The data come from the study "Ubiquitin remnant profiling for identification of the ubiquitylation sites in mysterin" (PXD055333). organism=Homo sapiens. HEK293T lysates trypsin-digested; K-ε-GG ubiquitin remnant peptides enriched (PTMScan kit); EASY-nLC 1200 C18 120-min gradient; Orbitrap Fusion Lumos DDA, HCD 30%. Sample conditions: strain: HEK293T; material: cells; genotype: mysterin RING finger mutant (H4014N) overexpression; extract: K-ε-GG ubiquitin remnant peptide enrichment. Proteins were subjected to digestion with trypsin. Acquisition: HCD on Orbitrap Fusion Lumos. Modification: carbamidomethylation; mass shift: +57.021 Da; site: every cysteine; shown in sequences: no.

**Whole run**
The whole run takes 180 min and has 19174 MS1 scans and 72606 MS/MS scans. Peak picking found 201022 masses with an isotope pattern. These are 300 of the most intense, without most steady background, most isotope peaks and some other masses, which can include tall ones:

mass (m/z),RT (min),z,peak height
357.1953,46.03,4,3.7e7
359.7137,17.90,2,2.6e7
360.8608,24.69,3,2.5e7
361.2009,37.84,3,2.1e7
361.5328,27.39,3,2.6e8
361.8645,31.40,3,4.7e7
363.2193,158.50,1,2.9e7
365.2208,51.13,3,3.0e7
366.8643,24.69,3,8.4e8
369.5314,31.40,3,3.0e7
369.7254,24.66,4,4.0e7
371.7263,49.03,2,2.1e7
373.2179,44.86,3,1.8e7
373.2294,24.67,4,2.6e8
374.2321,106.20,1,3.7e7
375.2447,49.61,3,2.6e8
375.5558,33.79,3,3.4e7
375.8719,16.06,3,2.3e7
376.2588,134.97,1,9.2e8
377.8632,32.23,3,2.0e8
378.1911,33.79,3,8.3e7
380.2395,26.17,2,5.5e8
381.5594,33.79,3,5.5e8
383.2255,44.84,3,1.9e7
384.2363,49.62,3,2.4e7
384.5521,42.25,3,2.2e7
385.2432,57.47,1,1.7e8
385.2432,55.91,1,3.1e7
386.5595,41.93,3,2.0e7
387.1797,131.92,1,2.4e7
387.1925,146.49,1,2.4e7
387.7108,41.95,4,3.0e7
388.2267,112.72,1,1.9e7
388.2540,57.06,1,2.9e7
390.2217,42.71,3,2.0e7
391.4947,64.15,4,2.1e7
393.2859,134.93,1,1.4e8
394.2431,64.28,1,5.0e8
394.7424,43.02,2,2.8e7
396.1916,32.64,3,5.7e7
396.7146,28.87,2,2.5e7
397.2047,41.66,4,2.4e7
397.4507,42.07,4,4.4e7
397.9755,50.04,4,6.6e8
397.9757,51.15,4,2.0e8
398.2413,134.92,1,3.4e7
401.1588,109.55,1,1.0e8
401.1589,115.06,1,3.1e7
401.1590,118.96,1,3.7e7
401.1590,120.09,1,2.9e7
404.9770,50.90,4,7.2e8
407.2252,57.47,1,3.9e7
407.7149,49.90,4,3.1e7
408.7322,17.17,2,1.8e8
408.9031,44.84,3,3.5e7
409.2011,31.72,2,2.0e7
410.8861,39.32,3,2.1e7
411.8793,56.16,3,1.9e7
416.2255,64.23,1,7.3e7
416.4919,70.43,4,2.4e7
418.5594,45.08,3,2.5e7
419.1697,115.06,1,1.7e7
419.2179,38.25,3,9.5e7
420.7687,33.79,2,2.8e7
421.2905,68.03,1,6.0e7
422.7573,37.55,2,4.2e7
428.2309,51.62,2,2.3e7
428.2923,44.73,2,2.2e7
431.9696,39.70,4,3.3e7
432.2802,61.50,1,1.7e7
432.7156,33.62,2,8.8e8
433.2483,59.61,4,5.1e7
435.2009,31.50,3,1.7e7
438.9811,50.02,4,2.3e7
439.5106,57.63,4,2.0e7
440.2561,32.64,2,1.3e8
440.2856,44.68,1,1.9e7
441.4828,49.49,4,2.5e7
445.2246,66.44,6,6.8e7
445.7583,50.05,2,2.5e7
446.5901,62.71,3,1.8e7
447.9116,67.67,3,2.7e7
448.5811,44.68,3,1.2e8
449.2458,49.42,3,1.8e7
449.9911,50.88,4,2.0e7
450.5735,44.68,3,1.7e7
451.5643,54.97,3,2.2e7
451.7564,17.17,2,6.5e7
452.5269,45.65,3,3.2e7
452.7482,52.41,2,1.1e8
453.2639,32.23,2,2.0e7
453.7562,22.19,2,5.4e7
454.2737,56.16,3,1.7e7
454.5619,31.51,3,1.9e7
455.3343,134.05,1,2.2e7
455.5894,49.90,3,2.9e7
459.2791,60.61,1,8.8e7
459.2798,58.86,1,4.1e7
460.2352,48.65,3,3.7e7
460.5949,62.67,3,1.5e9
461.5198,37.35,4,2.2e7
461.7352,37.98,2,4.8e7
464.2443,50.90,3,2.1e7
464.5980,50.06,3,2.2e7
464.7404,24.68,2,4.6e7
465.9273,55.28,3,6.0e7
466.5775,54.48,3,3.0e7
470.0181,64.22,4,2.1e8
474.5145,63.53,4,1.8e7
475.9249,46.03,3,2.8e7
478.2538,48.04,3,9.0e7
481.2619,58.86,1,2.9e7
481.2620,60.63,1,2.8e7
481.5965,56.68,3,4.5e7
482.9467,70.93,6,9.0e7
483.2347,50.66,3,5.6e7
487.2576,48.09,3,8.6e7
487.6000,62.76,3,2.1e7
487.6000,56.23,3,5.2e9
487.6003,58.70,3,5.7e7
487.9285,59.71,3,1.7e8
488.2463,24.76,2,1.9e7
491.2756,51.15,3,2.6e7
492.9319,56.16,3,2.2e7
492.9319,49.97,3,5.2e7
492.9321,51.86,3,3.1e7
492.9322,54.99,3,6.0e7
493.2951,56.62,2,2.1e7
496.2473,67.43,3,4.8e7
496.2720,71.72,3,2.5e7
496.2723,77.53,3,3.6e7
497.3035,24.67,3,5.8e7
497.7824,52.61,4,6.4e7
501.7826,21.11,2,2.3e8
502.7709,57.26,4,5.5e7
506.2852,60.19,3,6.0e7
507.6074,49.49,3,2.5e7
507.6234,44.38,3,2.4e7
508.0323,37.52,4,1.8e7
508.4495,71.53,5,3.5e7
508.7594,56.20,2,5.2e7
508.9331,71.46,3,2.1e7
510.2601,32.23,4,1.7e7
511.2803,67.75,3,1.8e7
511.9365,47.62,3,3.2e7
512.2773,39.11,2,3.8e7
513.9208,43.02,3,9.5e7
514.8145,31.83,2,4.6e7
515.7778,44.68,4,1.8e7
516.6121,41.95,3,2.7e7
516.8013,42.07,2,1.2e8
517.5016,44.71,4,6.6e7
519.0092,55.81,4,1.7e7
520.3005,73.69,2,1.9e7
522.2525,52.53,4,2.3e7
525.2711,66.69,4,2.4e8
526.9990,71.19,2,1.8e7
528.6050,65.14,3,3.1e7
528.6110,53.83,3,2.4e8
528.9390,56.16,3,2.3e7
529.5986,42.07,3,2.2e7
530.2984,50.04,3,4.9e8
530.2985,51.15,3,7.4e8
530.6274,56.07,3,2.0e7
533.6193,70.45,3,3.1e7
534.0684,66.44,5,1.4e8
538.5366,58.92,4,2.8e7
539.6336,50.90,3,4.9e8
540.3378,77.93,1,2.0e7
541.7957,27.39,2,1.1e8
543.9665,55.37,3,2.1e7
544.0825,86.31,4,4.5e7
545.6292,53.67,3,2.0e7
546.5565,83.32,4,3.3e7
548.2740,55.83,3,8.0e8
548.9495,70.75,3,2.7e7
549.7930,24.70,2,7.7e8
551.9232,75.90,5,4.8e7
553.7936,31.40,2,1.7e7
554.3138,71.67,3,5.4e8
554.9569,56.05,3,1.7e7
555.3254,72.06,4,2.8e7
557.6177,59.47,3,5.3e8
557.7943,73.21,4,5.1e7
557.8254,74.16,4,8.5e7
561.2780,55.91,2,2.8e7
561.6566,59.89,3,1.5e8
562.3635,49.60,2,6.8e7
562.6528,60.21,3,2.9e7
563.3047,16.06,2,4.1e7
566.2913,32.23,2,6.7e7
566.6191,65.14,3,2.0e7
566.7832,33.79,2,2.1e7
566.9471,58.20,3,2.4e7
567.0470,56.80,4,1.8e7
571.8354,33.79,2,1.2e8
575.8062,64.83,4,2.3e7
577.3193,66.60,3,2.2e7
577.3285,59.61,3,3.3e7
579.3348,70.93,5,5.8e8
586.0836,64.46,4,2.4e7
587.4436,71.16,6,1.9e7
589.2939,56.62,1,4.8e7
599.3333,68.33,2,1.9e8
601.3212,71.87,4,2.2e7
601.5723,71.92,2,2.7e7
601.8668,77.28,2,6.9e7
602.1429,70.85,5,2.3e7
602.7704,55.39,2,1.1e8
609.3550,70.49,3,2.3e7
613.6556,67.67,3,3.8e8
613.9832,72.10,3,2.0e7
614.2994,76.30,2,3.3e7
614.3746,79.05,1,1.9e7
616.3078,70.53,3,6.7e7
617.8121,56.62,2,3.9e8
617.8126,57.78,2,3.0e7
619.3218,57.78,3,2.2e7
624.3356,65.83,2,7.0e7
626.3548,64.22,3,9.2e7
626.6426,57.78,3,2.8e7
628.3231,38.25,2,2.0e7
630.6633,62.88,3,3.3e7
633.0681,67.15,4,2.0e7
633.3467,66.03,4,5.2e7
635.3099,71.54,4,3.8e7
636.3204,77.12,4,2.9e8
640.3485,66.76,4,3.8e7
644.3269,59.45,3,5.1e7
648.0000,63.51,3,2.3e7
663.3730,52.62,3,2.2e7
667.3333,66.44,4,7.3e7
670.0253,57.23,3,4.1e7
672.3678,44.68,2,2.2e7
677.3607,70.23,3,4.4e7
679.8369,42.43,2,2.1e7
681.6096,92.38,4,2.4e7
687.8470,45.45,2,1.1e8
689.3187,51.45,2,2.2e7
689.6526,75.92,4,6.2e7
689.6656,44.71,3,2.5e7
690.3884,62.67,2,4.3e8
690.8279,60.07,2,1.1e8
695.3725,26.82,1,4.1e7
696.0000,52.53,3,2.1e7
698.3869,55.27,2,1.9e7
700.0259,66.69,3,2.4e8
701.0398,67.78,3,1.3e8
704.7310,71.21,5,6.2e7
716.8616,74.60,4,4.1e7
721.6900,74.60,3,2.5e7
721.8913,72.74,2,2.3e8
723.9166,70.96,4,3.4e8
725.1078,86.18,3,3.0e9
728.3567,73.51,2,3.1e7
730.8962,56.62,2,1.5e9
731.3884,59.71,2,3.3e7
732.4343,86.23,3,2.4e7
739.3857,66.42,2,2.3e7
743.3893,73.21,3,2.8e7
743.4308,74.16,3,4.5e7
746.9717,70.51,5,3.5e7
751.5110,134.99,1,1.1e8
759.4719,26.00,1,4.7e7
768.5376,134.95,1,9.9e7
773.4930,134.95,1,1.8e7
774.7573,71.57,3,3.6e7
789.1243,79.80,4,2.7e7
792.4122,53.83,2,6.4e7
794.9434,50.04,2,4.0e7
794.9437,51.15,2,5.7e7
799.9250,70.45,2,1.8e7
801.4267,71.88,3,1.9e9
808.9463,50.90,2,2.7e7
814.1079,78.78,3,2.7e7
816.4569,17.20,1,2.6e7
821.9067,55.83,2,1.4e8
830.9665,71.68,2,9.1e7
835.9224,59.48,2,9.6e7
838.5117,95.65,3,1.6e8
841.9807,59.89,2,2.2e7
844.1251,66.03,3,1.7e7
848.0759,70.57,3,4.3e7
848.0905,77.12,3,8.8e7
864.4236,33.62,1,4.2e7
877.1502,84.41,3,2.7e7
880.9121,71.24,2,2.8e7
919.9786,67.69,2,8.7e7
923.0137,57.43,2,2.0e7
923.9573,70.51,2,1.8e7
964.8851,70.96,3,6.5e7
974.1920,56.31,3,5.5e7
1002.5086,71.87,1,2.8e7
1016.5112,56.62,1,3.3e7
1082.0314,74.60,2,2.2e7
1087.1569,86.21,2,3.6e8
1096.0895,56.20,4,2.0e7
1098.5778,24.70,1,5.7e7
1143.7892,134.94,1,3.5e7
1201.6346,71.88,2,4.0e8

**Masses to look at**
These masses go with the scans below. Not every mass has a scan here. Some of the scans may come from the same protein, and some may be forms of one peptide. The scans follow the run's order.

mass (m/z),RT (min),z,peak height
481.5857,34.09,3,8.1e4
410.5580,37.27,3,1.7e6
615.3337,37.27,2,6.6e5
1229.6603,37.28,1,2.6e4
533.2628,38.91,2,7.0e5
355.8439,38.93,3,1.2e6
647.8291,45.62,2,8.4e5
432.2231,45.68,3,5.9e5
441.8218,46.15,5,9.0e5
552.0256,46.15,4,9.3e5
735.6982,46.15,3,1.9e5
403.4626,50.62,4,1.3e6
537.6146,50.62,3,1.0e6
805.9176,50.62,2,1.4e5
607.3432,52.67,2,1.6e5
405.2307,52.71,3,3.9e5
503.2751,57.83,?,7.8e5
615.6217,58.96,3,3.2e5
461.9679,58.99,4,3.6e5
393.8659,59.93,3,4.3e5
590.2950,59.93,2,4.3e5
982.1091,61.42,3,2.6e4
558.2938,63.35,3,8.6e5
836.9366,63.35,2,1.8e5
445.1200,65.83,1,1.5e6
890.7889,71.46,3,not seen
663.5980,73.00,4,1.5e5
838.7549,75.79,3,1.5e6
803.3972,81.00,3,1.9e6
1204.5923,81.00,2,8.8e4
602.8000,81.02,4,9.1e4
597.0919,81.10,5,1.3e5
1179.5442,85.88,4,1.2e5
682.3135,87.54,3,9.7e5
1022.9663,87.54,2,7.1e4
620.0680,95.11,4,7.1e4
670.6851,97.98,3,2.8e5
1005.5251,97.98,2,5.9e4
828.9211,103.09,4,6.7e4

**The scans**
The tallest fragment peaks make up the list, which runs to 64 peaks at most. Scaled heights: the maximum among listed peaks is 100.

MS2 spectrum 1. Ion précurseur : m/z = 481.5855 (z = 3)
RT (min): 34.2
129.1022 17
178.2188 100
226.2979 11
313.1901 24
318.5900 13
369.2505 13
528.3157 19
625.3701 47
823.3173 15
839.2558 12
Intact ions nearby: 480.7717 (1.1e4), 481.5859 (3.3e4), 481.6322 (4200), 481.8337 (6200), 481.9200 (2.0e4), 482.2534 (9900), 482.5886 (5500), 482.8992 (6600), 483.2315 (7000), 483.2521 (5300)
Annotated peaks:
| m/z | ion |
|---|---|
| 129.1022 | y1-H2O+ |
| 313.1901 | y6++ |
| 528.3157 | y5+ |
| 625.3701 | y6+ |
Best match: MNKDSK(gg)PPGNLK
P(correct): 40%
Lower-ranked matches: MNK(gg)DSKPPGNLK 15%; something else 45%
The doubt is over which residue is modified.
From: DNA-dependent protein kinase catalytic subunit (PRKDC, P78527), if the peptide is right

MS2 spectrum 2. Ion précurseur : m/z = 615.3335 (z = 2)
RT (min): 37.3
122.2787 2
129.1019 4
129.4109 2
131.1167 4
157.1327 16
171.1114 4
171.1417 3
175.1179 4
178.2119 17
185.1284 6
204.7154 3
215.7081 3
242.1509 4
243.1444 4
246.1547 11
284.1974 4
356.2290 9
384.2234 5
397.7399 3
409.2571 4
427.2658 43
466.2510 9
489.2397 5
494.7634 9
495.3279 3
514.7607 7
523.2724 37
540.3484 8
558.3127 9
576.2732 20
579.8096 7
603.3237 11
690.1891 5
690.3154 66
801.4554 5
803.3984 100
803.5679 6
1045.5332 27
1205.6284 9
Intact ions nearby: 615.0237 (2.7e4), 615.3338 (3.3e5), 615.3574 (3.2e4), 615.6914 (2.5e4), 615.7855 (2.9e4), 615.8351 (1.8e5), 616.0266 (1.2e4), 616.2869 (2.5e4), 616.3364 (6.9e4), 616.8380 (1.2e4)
Annotated peaks:
| m/z | ion |
|---|---|
| 157.1327 | a2+ |
| 175.1179 | y1+ |
| 185.1284 | b2+ |
| 246.1547 | y2+ |
| 356.2290 | internal LK(gg) |
| 409.2571 | b3-H2O+ |
| 427.2658 | b3+ |
| 489.2397 | y4+ |
| 514.7607 | y8-NH3++ |
| 523.2724 | y8++ |
| 540.3484 | b4+ |
| 576.2732 | y5+ |
| 579.8096 | y9++ |
| 690.3154 | y6+ |
| 803.3984 | y7+ |
| 1045.5332 | y8+ |
Best match: ALK(gg)LNSNEAR
P(correct): 99%
From: DNA-dependent protein kinase catalytic subunit (PRKDC, P78527)

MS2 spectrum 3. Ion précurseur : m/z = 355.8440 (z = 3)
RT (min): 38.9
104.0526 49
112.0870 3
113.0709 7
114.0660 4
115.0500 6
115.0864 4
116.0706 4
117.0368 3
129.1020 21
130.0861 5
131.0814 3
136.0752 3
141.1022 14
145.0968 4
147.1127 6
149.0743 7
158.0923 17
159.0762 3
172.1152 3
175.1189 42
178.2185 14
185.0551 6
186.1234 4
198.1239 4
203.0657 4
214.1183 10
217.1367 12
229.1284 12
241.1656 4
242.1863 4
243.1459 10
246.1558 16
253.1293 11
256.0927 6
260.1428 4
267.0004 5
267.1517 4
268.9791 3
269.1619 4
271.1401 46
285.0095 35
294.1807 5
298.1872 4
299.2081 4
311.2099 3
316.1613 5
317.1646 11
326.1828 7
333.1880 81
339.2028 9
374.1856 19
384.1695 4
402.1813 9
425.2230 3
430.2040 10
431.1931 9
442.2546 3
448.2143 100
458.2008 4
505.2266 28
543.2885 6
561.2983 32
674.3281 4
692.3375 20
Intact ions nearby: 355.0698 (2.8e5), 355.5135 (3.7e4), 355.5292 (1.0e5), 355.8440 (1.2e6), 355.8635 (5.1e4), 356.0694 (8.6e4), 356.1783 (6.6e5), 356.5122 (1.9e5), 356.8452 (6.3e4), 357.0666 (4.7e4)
Annotated peaks:
| m/z | ion |
|---|---|
| 104.0526 | imm(M) |
| 112.0870 | imm(R-NH3) |
| 131.0814 | internal SA-CO |
| 158.0923 | y1-NH3+ |
| 159.0762 | internal SA |
| 175.1189 | y1+ |
| 185.0551 | internal DS-H2O |
| 203.0657 | internal DS |
| 229.1284 | y2-NH3+ |
| 246.1558 | y2+ |
| 316.1613 | y3-NH3+ |
| 333.1880 | y3+ |
| 374.1856 | b2+ |
| 430.2040 | y4-H2O+ |
| 431.1931 | y4-NH3+ |
| 448.2143 | y4+ |
| 505.2266 | b3+ |
| 543.2885 | y5-H2O+ |
| 561.2983 | y5+ |
| 674.3281 | y6-H2O+ |
| 692.3375 | y6+ |
Best match: MK(gg)MIDSAR
P(correct): 99%
From: DNA-dependent protein kinase catalytic subunit (PRKDC, P78527)

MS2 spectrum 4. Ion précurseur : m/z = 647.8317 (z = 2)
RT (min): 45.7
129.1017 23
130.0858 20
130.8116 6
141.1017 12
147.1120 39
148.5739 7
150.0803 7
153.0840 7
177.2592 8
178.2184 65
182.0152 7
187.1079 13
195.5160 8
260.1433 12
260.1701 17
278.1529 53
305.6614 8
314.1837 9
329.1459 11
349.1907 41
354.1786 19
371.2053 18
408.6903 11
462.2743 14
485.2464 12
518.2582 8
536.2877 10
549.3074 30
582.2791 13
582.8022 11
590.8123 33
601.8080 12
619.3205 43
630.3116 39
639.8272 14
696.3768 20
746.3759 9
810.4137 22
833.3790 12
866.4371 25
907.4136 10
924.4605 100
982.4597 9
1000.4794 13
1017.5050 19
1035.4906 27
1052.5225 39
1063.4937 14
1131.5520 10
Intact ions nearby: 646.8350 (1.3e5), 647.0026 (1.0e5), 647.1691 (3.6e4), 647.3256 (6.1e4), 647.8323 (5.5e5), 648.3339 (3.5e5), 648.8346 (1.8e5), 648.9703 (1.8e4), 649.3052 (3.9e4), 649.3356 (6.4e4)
Annotated peaks:
| m/z | ion |
|---|---|
| 129.1017 | y1-H2O+ |
| 130.0858 | y1-NH3+ |
| 147.1120 | y1+ |
| 260.1433 | y2-H2O+ |
| 278.1529 | y2+ |
| 349.1907 | y3+ |
| 354.1786 | b2-NH3+ |
| 371.2053 | b2+ |
| 408.6903 | b6-NH3++ |
| 462.2743 | y4+ |
| 485.2464 | b3+ |
| 518.2582 | y9-NH3++ |
| 549.3074 | y5+ |
| 696.3768 | y6+ |
| 810.4137 | y7+ |
| 833.3790 | b6+ |
| 924.4605 | y8+ |
| 1000.4794 | b8-NH3+ |
| 1017.5050 | b8+ |
| 1035.4906 | y9-NH3+ |
| 1052.5225 | y9+ |
Best match: K(gg)QNNFSLAMK
P(correct): 99%
From: DNA-dependent protein kinase catalytic subunit (PRKDC, P78527)

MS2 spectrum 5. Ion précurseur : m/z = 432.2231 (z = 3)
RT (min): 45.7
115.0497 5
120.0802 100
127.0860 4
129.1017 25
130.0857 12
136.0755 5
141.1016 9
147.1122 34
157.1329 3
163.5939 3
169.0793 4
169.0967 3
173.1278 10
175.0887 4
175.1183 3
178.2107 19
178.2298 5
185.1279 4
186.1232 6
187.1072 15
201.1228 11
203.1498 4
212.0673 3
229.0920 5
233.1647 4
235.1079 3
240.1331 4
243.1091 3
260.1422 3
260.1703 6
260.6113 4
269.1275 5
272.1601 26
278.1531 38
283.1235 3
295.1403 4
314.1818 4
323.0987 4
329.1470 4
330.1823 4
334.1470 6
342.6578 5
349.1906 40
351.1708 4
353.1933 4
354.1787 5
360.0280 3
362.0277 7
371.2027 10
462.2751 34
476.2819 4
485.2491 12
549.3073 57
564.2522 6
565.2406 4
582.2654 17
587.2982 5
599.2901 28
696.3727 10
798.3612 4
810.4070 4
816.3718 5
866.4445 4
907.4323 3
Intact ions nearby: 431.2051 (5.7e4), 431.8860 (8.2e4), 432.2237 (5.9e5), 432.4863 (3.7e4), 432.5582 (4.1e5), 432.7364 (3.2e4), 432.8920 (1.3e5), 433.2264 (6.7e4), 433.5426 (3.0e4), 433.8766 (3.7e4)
Same neutral mass as scan 4, in a different charge state and at about the same time. The peaks in common include scan 4's b3+, y1+, y2+, y3+, y4+, y5+, y6+ and y7+.
Annotated peaks:
| m/z | ion |
|---|---|
| 120.0802 | imm(F) |
| 129.1017 | y1-H2O+ |
| 130.0857 | y1-NH3+ |
| 147.1122 | y1+ |
| 157.1329 | internal LA-CO |
| 173.1278 | internal SL-CO |
| 185.1279 | internal LA |
| 201.1228 | internal SL |
| 229.0920 | internal NN |
| 235.1079 | internal FS |
| 243.1091 | internal QN |
| 260.1422 | y2-H2O+ |
| 272.1601 | internal SLA |
| 278.1531 | y2+ |
| 349.1906 | y3+ |
| 353.1933 | b2-H2O+ |
| 354.1787 | b2-NH3+ |
| 371.2027 | b2+ |
| 462.2751 | y4+ |
| 485.2491 | b3+ |
| 549.3073 | y5+ |
| 582.2654 | b4-NH3+ |
| 599.2901 | b4+ |
| 696.3727 | y6+ |
| 810.4070 | y7+ |
| 816.3718 | b6-NH3+ |
| 907.4323 | y8-NH3+ |
Best match: K(gg)QNNFSLAMK
P(correct): 99%
From: DNA-dependent protein kinase catalytic subunit (PRKDC, P78527)

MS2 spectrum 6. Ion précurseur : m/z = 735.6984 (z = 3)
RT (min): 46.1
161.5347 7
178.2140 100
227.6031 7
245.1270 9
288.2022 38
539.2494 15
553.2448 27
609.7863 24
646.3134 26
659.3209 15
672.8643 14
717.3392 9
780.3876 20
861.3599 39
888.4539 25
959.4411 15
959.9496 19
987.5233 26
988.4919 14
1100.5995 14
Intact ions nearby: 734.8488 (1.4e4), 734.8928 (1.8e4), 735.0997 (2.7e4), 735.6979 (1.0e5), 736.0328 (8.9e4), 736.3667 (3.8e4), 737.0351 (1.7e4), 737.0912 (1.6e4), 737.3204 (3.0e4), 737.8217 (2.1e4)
Annotated peaks:
| m/z | ion |
|---|---|
| 245.1270 | internal PF |
| 288.2022 | y2+ |
| 553.2448 | b9++ |
| 609.7863 | b10++ |
| 646.3134 | y6+ |
| 659.3209 | b11++ |
| 672.8643 | y11++ |
| 780.3876 | b12++ |
| 861.3599 | b7+ |
| 888.4539 | y7+ |
| 959.4411 | b16++ |
| 959.9496 | b16++ M+1 |
| 987.5233 | y8+ |
| 1100.5995 | y9+ |
Best match: GHDEREHPFLVK(gg)GGEDLR
P(correct): 90%
From: DNA-dependent protein kinase catalytic subunit (PRKDC, P78527)

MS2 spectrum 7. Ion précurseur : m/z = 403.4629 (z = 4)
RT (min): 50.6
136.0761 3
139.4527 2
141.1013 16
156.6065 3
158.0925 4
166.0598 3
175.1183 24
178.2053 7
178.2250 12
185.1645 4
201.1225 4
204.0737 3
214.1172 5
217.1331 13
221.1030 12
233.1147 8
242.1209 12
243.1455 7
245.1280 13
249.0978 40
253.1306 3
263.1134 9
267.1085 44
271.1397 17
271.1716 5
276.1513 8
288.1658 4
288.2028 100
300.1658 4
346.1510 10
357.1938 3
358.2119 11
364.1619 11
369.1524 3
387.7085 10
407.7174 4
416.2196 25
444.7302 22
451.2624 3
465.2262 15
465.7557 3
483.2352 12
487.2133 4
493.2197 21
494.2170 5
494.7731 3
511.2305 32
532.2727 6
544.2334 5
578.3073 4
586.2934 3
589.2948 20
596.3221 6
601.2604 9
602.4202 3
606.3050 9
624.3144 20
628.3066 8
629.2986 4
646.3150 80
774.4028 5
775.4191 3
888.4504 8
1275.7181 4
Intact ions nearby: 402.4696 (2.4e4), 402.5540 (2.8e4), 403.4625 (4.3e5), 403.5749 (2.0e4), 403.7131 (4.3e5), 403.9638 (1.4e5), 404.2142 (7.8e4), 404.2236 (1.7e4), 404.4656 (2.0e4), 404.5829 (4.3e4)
Relative to scan 6, this peptide measures about 594.25 Da lighter. The peaks in common include scan 6's y2+, y6+ and y7+. Moved by the same mass: that scan's b7+ to 267.1085 (b2+ here).
Annotated peaks:
| m/z | ion |
|---|---|
| 158.0925 | y1-NH3+ |
| 175.1183 | y1+ |
| 217.1331 | internal PF-CO |
| 245.1280 | internal PF |
| 249.0978 | b2-H2O+ |
| 267.1085 | b2+ |
| 288.2028 | y2+ |
| 300.1658 | internal K(gg)G |
| 346.1510 | b3-H2O+ |
| 358.2119 | internal PFL |
| 364.1619 | b3+ |
| 444.7302 | y7++ |
| 483.2352 | a4+ |
| 493.2197 | b4-H2O+ |
| 511.2305 | b4+ |
| 532.2727 | y4+ |
| 589.2948 | y5+ |
| 596.3221 | a5+ |
| 606.3050 | b5-H2O+ |
| 624.3144 | b5+ |
| 628.3066 | y6-H2O+ |
| 646.3150 | y6+ |
| 888.4504 | y7+ |
Best match: EHPFLVK(gg)GGEDLR
P(correct): 99%
From: DNA-dependent protein kinase catalytic subunit (PRKDC, P78527)

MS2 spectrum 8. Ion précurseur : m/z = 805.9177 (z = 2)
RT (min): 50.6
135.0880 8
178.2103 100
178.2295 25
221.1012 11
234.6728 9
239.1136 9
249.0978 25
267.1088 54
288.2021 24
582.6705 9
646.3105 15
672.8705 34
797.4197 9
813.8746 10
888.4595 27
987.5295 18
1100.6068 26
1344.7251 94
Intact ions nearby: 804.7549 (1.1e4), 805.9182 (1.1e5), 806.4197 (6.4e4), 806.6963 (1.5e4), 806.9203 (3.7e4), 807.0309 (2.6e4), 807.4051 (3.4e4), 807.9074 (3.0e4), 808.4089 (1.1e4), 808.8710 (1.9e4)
The same neutral mass as scan 7, in a different charge state and at about the same time. Shared peaks include that scan's b2+, y2+, y6+ and y7+.
Annotated peaks:
| m/z | ion |
|---|---|
| 239.1136 | a2+ |
| 249.0978 | b2-H2O+ |
| 267.1088 | b2+ |
| 288.2021 | y2+ |
| 646.3105 | y6+ |
| 672.8705 | y11++ |
| 797.4197 | prec-NH3++ |
| 888.4595 | y7+ |
| 987.5295 | y8+ |
| 1100.6068 | y9+ |
| 1344.7251 | y11+ |
Best match: EHPFLVK(gg)GGEDLR
P(correct): 99%
From: DNA-dependent protein kinase catalytic subunit (PRKDC, P78527)

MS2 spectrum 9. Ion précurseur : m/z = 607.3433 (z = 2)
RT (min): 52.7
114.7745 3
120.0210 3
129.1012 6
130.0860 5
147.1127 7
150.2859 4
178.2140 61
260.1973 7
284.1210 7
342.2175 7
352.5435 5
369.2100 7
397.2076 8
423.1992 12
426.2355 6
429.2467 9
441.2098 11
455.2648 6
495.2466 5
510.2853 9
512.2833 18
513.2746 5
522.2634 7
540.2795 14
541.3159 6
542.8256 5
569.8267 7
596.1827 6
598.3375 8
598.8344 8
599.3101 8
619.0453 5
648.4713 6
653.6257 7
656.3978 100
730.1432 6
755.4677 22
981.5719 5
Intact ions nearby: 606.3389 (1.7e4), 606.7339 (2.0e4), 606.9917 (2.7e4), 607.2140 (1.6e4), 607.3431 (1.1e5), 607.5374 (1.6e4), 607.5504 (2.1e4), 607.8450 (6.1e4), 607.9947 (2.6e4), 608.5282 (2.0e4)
Annotated peaks:
| m/z | ion |
|---|---|
| 129.1012 | y1-H2O+ |
| 130.0860 | y1-NH3+ |
| 147.1127 | y1+ |
| 260.1973 | y2+ |
| 397.2076 | internal PADL |
| 429.2467 | internal SK(gg)V |
| 441.2098 | b3-H2O+ |
| 540.2795 | b4-H2O+ |
| 542.8256 | y9++ |
| 598.3375 | prec-H2O++ |
| 598.8344 | prec-NH3++ |
| 656.3978 | y6+ |
| 755.4677 | y7+ |
Best match: ESK(gg)VPADLLK
P(correct): 99%
From: DNA-dependent protein kinase catalytic subunit (PRKDC, P78527)

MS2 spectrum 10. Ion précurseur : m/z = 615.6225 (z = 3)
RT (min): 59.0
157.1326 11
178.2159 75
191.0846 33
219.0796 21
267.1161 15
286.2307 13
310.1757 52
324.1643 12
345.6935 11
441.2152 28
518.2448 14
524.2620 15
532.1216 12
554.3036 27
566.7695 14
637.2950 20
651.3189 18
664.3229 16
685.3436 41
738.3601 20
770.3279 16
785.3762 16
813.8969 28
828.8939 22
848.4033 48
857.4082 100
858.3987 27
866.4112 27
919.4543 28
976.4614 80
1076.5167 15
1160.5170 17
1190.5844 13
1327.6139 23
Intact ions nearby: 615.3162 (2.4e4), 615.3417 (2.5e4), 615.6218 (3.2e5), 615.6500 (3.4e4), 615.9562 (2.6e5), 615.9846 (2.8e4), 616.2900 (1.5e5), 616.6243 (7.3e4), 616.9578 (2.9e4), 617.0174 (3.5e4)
Annotated peaks:
| m/z | ion |
|---|---|
| 191.0846 | a2+ |
| 219.0796 | b2+ |
| 310.1757 | y2+ |
| 441.2152 | y3+ |
| 518.2448 | b4+ |
| 524.2620 | internal SGK(gg)H |
| 554.3036 | y4+ |
| 637.2950 | b5-H2O+ |
| 664.3229 | y11++ |
| 685.3436 | y5+ |
| 770.3279 | b6+ |
| 785.3762 | y12++ |
| 813.8969 | y13++ |
| 848.4033 | y6+ |
| 857.4082 | y14++ |
| 919.4543 | y7+ |
| 976.4614 | y8+ |
| 1160.5170 | b10+ |
| 1327.6139 | y11+ |
Best match: MSGK(gg)HDVGAYMLMYK
P(correct): 99%
From: DNA-dependent protein kinase catalytic subunit (PRKDC, P78527)

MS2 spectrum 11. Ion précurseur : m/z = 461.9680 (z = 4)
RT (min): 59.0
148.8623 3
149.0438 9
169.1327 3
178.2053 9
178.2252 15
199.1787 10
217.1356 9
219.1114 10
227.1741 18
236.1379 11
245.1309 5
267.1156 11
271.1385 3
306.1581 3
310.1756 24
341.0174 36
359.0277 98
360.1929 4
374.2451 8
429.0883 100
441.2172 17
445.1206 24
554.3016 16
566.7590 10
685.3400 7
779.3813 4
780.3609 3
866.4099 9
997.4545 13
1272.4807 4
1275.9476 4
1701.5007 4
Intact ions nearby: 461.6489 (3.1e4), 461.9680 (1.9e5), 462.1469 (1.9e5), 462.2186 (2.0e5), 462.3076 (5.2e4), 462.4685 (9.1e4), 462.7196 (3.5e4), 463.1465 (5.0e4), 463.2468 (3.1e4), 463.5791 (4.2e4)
Same neutral mass as scan 10, at another charge and at about the same time. Recurring here: that scan's y2+, y3+, y4+ and y5+.
Annotated peaks:
| m/z | ion |
|---|---|
| 310.1756 | y2+ |
| 441.2172 | y3+ |
| 554.3016 | y4+ |
| 685.3400 | y5+ |
| 997.4545 | b9+ |
Best match: MSGK(gg)HDVGAYMLMYK
P(correct): 90%
From: DNA-dependent protein kinase catalytic subunit (PRKDC, P78527)

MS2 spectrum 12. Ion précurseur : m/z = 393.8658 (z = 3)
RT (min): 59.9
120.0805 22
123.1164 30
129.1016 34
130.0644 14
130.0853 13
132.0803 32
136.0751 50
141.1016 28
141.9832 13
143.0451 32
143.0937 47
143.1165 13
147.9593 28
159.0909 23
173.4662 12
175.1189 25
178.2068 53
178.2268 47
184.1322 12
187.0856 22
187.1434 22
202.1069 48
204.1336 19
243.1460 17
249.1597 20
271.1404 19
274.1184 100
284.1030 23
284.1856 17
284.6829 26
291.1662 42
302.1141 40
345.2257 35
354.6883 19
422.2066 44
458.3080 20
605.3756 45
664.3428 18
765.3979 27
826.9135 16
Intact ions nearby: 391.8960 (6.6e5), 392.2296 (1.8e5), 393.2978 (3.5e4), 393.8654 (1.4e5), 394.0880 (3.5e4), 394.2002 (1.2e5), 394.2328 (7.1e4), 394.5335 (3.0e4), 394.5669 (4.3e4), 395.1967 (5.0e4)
Annotated peaks:
| m/z | ion |
|---|---|
| 129.1016 | y1-H2O+ |
| 130.0853 | y1-NH3+ |
| 159.0909 | imm(W) |
| 204.1336 | y2+ |
| 274.1184 | a2+ |
| 284.1030 | b2-H2O+ |
| 291.1662 | y3+ |
| 302.1141 | b2+ |
| 422.2066 | y4+ |
| 664.3428 | y5+ |
| 765.3979 | y6+ |
Best match: DWLTK(gg)MSGK
P(correct): 99%
From: DNA-dependent protein kinase catalytic subunit (PRKDC, P78527)

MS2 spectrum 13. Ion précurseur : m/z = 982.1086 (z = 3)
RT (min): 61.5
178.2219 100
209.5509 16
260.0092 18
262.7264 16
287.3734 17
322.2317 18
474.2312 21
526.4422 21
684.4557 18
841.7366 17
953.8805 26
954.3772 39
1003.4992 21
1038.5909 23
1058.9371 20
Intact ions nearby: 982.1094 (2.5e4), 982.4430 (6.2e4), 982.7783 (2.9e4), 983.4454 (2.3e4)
Annotated peaks:
| m/z | ion |
|---|---|
| 474.2312 | y4+ |
| 953.8805 | y17++ |
| 954.3772 | y17++ M+1 |
| 1038.5909 | b8+ |
| 1058.9371 | y19++ |
Best match: IEEK(gg)LTPLPEDNSM(ox)NVDQDGDPSDR
P(correct): 60%
Lower-ranked matches: something else 40%
From: DNA-dependent protein kinase catalytic subunit (PRKDC, P78527), if the peptide is right

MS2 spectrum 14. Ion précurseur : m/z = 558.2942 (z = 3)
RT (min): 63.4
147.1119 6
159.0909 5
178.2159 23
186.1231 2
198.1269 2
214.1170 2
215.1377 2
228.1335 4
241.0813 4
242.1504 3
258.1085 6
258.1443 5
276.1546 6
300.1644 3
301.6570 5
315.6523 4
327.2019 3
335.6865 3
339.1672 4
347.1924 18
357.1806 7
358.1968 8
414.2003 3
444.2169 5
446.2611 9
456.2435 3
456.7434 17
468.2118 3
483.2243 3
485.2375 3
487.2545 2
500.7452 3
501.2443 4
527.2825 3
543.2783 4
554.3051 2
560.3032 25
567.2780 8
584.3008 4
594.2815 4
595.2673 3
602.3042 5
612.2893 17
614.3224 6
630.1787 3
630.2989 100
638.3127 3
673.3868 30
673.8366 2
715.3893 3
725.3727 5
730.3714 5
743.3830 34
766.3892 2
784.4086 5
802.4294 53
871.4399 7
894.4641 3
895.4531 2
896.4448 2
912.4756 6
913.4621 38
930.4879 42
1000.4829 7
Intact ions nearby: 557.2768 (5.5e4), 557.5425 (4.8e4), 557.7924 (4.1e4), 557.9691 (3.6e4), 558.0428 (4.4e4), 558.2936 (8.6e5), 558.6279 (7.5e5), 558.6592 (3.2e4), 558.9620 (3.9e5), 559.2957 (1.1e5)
Annotated peaks:
| m/z | ion |
|---|---|
| 147.1119 | y1+ |
| 159.0909 | imm(W) |
| 186.1231 | internal NV-CO |
| 214.1170 | internal NV |
| 228.1335 | internal IN |
| 242.1504 | internal IQ |
| 258.1085 | internal QE |
| 258.1443 | y2-H2O+ |
| 276.1546 | y2+ |
| 300.1644 | b2+ |
| 315.6523 | b5++ |
| 327.2019 | internal INV |
| 347.1924 | y3+ |
| 414.2003 | internal NVAE |
| 444.2169 | b4+ |
| 446.2611 | y4+ |
| 456.2435 | internal EINV |
| 456.7434 | y8-H2O++ |
| 485.2375 | internal QEIN |
| 500.7452 | b8++ |
| 543.2783 | y5-NH3+ |
| 560.3032 | y5+ |
| 602.3042 | a5+ |
| 612.2893 | b5-H2O+ |
| 630.2989 | b5+ |
| 673.3868 | y6+ |
| 715.3893 | a6+ |
| 725.3727 | b6-H2O+ |
| 743.3830 | b6+ |
| 802.4294 | y7+ |
| 871.4399 | b7+ |
| 912.4756 | y8-H2O+ |
| 913.4621 | y8-NH3+ |
| 930.4879 | y8+ |
| 1000.4829 | b8+ |
Best match: K(gg)GGSWIQEINVAEK
P(correct): 99%
From: DNA-dependent protein kinase catalytic subunit (PRKDC, P78527)

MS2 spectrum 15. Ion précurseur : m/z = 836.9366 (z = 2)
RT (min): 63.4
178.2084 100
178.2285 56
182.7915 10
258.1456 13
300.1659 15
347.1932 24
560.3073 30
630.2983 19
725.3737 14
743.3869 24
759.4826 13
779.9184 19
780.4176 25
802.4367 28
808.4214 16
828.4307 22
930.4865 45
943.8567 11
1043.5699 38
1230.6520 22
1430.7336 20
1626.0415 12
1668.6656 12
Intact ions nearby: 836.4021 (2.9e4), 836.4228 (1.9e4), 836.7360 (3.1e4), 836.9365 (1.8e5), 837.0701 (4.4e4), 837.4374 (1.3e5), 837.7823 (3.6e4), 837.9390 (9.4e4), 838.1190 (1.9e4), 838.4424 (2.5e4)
Same neutral mass as scan 14, at another charge and at about the same time. The peaks in common include that scan's b2+, b5+, b6+, y3+, y5+, y7+ and y8+.
Annotated peaks:
| m/z | ion |
|---|---|
| 258.1456 | y2-H2O+ |
| 300.1659 | b2+ |
| 347.1932 | y3+ |
| 560.3073 | y5+ |
| 630.2983 | b5+ |
| 725.3737 | b6-H2O+ |
| 743.3869 | b6+ |
| 802.4367 | y7+ |
| 828.4307 | prec-NH3++ |
| 930.4865 | y8+ |
| 1043.5699 | y9+ |
| 1430.7336 | y13+ |
Best match: K(gg)GGSWIQEINVAEK
P(correct): 99%
From: DNA-dependent protein kinase catalytic subunit (PRKDC, P78527)

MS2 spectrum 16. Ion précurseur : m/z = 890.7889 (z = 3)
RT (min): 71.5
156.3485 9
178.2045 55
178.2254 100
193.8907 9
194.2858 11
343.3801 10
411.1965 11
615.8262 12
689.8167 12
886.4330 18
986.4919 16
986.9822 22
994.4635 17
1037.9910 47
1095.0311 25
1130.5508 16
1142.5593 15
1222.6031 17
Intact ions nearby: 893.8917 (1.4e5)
Annotated peaks:
| m/z | ion |
|---|---|
| 886.4330 | y14++ |
| 994.4635 | y16++ |
| 1037.9910 | y17++ |
| 1222.6031 | y21++ |
Best match: IIANALSSEPACLAEIEEDK(gg)ARR
P(correct): 60%
Lower-ranked matches: something else 40%
From: DNA-dependent protein kinase catalytic subunit (PRKDC, P78527), if the peptide is right

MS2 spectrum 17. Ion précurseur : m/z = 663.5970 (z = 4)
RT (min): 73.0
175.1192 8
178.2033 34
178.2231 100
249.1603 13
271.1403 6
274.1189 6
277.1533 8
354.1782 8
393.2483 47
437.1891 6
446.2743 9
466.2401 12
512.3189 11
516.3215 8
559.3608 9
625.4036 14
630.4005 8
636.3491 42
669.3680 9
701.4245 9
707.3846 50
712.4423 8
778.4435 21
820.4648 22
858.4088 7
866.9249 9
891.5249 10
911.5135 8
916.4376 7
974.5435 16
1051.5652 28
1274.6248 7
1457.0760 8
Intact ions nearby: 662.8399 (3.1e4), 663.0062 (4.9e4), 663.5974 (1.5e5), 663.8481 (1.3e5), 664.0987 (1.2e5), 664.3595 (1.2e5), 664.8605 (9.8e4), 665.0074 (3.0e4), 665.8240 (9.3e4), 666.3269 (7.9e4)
Annotated peaks:
| m/z | ion |
|---|---|
| 175.1192 | y1+ |
| 466.2401 | y3+ |
| 512.3189 | b4+ |
| 625.4036 | b5+ |
| 636.3491 | y5+ |
| 707.3846 | y6+ |
| 712.4423 | b6+ |
| 820.4648 | y7+ |
| 858.4088 | b15-NH3++ |
| 866.9249 | b15++ |
| 1274.6248 | b12+ |
Best match: RILELSGSSSEDSEK(gg)VIAGLYQR
P(correct): 90%
From: DNA-dependent protein kinase catalytic subunit (PRKDC, P78527)
Another precursor seems to contribute: LYCIYVAIGQK (2+), giving b2+ 277.1533, b3+ 437.1891, y7+ 778.4435, y8+ 891.5249, y9+ 1051.5652

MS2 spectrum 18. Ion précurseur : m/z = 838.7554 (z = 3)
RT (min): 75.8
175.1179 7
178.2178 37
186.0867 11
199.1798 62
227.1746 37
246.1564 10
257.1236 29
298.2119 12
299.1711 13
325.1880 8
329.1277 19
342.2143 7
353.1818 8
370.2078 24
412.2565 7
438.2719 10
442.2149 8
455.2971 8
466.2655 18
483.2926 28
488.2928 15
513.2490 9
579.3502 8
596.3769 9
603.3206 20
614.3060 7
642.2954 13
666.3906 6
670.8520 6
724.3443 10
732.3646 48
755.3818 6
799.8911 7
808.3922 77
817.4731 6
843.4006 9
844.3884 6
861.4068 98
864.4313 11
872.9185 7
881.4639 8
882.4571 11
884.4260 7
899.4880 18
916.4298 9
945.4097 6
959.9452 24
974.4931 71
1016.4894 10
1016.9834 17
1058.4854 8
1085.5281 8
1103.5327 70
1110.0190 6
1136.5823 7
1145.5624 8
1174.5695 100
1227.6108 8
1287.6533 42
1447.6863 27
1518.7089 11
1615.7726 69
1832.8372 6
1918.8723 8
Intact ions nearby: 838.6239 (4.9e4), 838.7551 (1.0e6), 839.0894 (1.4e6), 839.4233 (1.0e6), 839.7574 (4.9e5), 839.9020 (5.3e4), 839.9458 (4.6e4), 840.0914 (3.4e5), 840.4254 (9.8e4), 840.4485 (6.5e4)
Annotated peaks:
| m/z | ion |
|---|---|
| 175.1179 | y1+ |
| 186.0867 | internal AN |
| 199.1798 | a2+ |
| 227.1746 | b2+ |
| 246.1564 | y2+ |
| 257.1236 | internal ANA |
| 298.2119 | b3+ |
| 299.1711 | internal IAN |
| 329.1277 | internal PAC |
| 370.2078 | internal IANA |
| 412.2565 | b4+ |
| 442.2149 | internal PACL |
| 455.2971 | a5+ |
| 466.2655 | b5-NH3+ |
| 483.2926 | b5+ |
| 488.2928 | y3+ |
| 513.2490 | internal PACLA |
| 579.3502 | b6-NH3+ |
| 596.3769 | b6+ |
| 603.3206 | y4+ |
| 642.2954 | internal PACLAE |
| 724.3443 | y11++ |
| 732.3646 | y5+ |
| 808.3922 | y13++ |
| 843.4006 | y6-H2O+ |
| 844.3884 | y6-NH3+ |
| 861.4068 | y6+ |
| 872.9185 | y14++ |
| 881.4639 | b9-H2O+ |
| 882.4571 | b9-NH3+ |
| 899.4880 | b9+ |
| 916.4298 | y15++ |
| 959.9452 | y16++ |
| 974.4931 | y7+ |
| 1016.4894 | y17++ |
| 1016.9834 | y17++ M+1 |
| 1085.5281 | y8-H2O+ |
| 1103.5327 | y8+ |
| 1174.5695 | y9+ |
| 1227.6108 | b12+ |
| 1287.6533 | y10+ |
| 1447.6863 | y11+ |
| 1518.7089 | y12+ |
| 1615.7726 | y13+ |
| 1918.8723 | y16+ |
Best match: IIANALSSEPACLAEIEEDK(gg)AR
P(correct): 99%
From: DNA-dependent protein kinase catalytic subunit (PRKDC, P78527)

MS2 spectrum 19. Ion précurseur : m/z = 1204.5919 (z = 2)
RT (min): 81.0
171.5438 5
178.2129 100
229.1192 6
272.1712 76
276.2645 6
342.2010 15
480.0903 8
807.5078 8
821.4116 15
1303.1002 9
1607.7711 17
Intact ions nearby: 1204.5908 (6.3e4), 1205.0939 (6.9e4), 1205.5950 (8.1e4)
Annotated peaks:
| m/z | ion |
|---|---|
| 229.1192 | b2+ |
| 272.1712 | y2+ |
| 342.2010 | b3+ |
| 821.4116 | y7+ |
| 1607.7711 | y13+ |
Best match: DLLLNTMSQEEK(gg)AAYLSDPR
P(correct): 90%
From: DNA-dependent protein kinase catalytic subunit (PRKDC, P78527)

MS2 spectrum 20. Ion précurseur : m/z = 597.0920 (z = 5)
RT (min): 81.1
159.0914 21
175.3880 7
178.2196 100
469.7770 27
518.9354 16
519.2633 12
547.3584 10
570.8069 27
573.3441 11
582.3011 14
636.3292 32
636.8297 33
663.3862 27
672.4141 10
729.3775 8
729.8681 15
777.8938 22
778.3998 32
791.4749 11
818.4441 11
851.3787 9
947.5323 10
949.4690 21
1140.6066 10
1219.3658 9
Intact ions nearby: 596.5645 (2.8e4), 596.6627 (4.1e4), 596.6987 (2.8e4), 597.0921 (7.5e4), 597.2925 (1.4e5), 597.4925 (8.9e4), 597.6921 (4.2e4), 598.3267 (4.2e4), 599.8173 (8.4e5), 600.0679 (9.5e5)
Annotated peaks:
| m/z | ion |
|---|---|
| 159.0914 | imm(W) |
| 469.7770 | y7++ |
| 518.9354 | y12+++ |
| 570.8069 | y9++ |
| 636.3292 | y10++ |
| 636.8297 | y10++ M+1 |
| 663.3862 | y5+ |
| 729.3775 | y11++ |
| 777.8938 | y12++ |
| 778.3998 | y12++ M+1 |
| 791.4749 | y6+ |
| 1140.6066 | y9+ |
Best match: DSKPPGNLK(gg)ECSPWMSDFKVEFLR
P(correct): 45%
Lower-ranked matches: DSK(gg)PPGNLKECSPWMSDFKVEFLR 45%
The doubt is over which residue is modified.
From: DNA-dependent protein kinase catalytic subunit (PRKDC, P78527)

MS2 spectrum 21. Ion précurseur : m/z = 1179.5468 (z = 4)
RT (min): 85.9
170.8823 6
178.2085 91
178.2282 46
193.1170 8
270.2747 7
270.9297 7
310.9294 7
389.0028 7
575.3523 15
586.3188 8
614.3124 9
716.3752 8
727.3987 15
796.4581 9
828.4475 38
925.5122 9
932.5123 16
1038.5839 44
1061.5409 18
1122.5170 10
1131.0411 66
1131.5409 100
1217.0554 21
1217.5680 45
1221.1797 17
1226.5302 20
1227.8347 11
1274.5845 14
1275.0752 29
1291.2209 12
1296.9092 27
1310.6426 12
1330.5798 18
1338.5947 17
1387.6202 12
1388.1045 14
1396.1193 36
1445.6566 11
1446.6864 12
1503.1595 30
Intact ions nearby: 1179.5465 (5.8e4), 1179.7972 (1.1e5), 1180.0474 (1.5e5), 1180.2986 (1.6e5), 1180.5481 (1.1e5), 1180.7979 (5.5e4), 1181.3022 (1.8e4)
Annotated peaks:
| m/z | ion |
|---|---|
| 575.3523 | y5+ |
| 586.3188 | a4+ |
| 614.3124 | b4+ |
| 727.3987 | b5+ |
| 828.4475 | b6+ |
| 925.5122 | b7+ |
| 932.5123 | y8+ |
| 1038.5839 | b8+ |
| 1061.5409 | y9+ |
| 1122.5170 | y19-NH3++ |
| 1131.0411 | y19++ |
| 1131.5409 | y19++ M+1 |
| 1217.0554 | y21++ |
| 1226.5302 | y32+++ |
| 1274.5845 | y22++ |
| 1275.0752 | y22++ M+1 |
| 1338.5947 | y23++ |
| 1387.6202 | y24-NH3++ |
| 1396.1193 | y24++ |
| 1445.6566 | y25++ |
| 1446.6864 | y12+ |
Best match: IEEK(gg)LTPLPEDNSMNVDQDGDPSDRMEVQEQEEDISSLIR
P(correct): 90%
From: DNA-dependent protein kinase catalytic subunit (PRKDC, P78527)

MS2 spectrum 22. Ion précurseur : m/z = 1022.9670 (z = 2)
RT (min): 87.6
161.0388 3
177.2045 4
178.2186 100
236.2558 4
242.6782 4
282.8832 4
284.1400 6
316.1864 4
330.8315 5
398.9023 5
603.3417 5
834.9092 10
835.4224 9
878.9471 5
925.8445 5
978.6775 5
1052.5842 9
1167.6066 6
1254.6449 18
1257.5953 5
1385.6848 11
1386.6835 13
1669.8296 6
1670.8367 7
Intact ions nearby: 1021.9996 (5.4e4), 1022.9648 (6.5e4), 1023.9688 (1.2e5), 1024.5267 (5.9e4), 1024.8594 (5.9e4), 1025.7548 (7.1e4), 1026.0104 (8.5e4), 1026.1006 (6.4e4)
Annotated peaks:
| m/z | ion |
|---|---|
| 834.9092 | y12++ |
| 1052.5842 | y7+ |
| 1167.6066 | y8+ |
| 1254.6449 | y9+ |
| 1385.6848 | y10+ |
| 1386.6835 | y10+ M+1 |
Best match: ECSPWMSDFK(gg)VEFLR
P(correct): 90%
From: DNA-dependent protein kinase catalytic subunit (PRKDC, P78527)

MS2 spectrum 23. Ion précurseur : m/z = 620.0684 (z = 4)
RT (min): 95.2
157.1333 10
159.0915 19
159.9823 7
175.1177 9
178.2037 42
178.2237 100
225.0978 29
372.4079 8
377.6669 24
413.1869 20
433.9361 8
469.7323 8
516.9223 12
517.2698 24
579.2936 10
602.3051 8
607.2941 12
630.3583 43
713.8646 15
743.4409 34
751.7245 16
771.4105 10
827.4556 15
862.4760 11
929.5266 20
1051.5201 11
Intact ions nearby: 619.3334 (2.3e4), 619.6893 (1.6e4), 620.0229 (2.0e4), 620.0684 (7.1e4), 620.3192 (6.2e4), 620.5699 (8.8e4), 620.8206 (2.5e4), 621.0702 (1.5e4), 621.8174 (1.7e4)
Annotated peaks:
| m/z | ion |
|---|---|
| 159.0915 | imm(W) |
| 175.1177 | y1+ |
| 225.0978 | b2+ |
| 377.6669 | b7++ |
| 413.1869 | b8++ |
| 469.7323 | b9++ |
| 516.9223 | b14+++ |
| 517.2698 | y5+ |
| 630.3583 | y6+ |
| 713.8646 | y12++ |
| 743.4409 | y7+ |
| 751.7245 | y20+++ |
| 862.4760 | y15++ |
| 929.5266 | y8+ |
| 1051.5201 | b10+ |
Best match: SHFASSHALICISHWILGIGDR
P(correct): 90%
From: DNA-dependent protein kinase catalytic subunit (PRKDC, P78527)

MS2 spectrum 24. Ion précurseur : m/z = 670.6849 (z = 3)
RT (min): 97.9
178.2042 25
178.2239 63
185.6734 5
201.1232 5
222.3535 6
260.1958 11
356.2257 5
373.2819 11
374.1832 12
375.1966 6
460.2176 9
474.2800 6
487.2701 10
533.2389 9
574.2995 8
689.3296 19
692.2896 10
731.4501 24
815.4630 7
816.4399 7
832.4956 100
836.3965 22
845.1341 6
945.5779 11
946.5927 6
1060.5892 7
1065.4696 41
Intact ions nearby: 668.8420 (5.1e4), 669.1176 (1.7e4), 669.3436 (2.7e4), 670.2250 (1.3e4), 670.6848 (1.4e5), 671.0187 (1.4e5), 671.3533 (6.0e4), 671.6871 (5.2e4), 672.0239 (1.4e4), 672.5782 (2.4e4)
Annotated peaks:
| m/z | ion |
|---|---|
| 201.1232 | internal LS |
| 260.1958 | y2+ |
| 373.2819 | y3+ |
| 374.1832 | b2+ |
| 487.2701 | b3+ |
| 533.2389 | b8++ |
| 574.2995 | b4+ |
| 689.3296 | b5+ |
| 731.4501 | y6+ |
| 815.4630 | y7-NH3+ |
| 832.4956 | y7+ |
| 836.3965 | b6+ |
| 945.5779 | y8+ |
| 1060.5892 | y9+ |
| 1065.4696 | b8+ |
Best match: MK(gg)LSDFNDITNMLLLK
P(correct): 99%
From: DNA-dependent protein kinase catalytic subunit (PRKDC, P78527)

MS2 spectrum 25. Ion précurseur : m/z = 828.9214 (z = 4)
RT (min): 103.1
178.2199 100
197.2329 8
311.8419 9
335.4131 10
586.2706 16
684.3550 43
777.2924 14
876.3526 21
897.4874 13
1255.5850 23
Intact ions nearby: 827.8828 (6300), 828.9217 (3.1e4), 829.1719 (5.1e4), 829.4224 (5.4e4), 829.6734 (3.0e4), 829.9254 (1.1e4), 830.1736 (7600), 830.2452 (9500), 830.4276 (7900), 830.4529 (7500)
Annotated peaks:
| m/z | ion |
|---|---|
| 684.3550 | y6+ |
| 777.2924 | b7+ |
| 876.3526 | b8+ |
| 1255.5850 | y11+ |
Best match: SQGCSEQVLTVLK(gg)TVSLLDENNVSSYLSK
P(correct): 60%
Lower-ranked matches: something else 40%
From: DNA-dependent protein kinase catalytic subunit (PRKDC, P78527), if the peptide is right

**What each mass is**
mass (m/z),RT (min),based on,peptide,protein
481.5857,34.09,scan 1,MNKDSK(gg)PPGNLK (only a guess),"PRKDC, if the peptide is right"
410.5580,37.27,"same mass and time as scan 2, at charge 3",ALK(gg)LNSNEAR,PRKDC
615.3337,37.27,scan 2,ALK(gg)LNSNEAR,PRKDC
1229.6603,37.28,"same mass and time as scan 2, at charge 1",ALK(gg)LNSNEAR,PRKDC
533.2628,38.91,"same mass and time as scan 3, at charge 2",MK(gg)MIDSAR,PRKDC
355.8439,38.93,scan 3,MK(gg)MIDSAR,PRKDC
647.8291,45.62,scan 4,K(gg)QNNFSLAMK,PRKDC
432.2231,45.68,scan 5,K(gg)QNNFSLAMK,PRKDC
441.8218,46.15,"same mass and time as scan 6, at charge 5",GHDEREHPFLVK(gg)GGEDLR,PRKDC
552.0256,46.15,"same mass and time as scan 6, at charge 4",GHDEREHPFLVK(gg)GGEDLR,PRKDC
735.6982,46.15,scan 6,GHDEREHPFLVK(gg)GGEDLR,PRKDC
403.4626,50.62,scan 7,EHPFLVK(gg)GGEDLR,PRKDC
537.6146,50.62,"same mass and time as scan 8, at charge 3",EHPFLVK(gg)GGEDLR,PRKDC
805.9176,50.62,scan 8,EHPFLVK(gg)GGEDLR,PRKDC
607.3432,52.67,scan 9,ESK(gg)VPADLLK,PRKDC
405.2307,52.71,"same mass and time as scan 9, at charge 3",ESK(gg)VPADLLK,PRKDC
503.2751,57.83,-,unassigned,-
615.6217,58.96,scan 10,MSGK(gg)HDVGAYMLMYK,PRKDC
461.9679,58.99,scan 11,MSGK(gg)HDVGAYMLMYK,PRKDC
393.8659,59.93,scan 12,DWLTK(gg)MSGK,PRKDC
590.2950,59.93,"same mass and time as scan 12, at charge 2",DWLTK(gg)MSGK,PRKDC
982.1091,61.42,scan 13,IEEK(gg)LTPLPEDNSM(ox)NVDQDGDPSDR (uncertain),"PRKDC, if the peptide is right"
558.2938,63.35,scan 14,K(gg)GGSWIQEINVAEK,PRKDC
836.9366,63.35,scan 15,K(gg)GGSWIQEINVAEK,PRKDC
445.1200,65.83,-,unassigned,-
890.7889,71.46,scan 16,IIANALSSEPACLAEIEEDK(gg)ARR (uncertain),"PRKDC, if the peptide is right"
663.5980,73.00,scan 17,RILELSGSSSEDSEK(gg)VIAGLYQR,PRKDC
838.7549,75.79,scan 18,IIANALSSEPACLAEIEEDK(gg)AR,PRKDC
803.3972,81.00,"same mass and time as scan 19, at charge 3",DLLLNTMSQEEK(gg)AAYLSDPR,PRKDC
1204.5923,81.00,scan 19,DLLLNTMSQEEK(gg)AAYLSDPR,PRKDC
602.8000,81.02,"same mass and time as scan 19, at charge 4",DLLLNTMSQEEK(gg)AAYLSDPR,PRKDC
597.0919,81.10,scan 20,DSKPPGNLK(gg)ECSPWMSDFKVEFLR (site uncertain),PRKDC
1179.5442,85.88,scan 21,IEEK(gg)LTPLPEDNSMNVDQDGDPSDRMEVQEQEEDISSLIR,PRKDC
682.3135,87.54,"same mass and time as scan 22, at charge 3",ECSPWMSDFK(gg)VEFLR,PRKDC
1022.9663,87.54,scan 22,ECSPWMSDFK(gg)VEFLR,PRKDC
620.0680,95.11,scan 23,SHFASSHALICISHWILGIGDR,PRKDC
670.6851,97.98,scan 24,MK(gg)LSDFNDITNMLLLK,PRKDC
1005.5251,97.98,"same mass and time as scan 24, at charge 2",MK(gg)LSDFNDITNMLLLK,PRKDC
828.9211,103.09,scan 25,SQGCSEQVLTVLK(gg)TVSLLDENNVSSYLSK (uncertain),"PRKDC, if the peptide is right"

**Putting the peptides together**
- Scans 2, 3, 4, 5, 6, 7, 8, 9, 10, 11, 12, 14, 15, 17, 18, 19, 20, 21, 22, 23 and 24: 17 peptides of DNA-dependent protein kinase catalytic subunit (PRKDC, P78527). These scans cover residues 3193-3232, 3240-3257, 3336-3380, 3453-3462, 3654-3669, 3673-3696, 3742-3759, 3814-3833, 3841-3860, 3875-3884, 3902-3923 and 4023-4036 of its 4128 residues. Scans 1, 13, 16 and 25 may belong here too.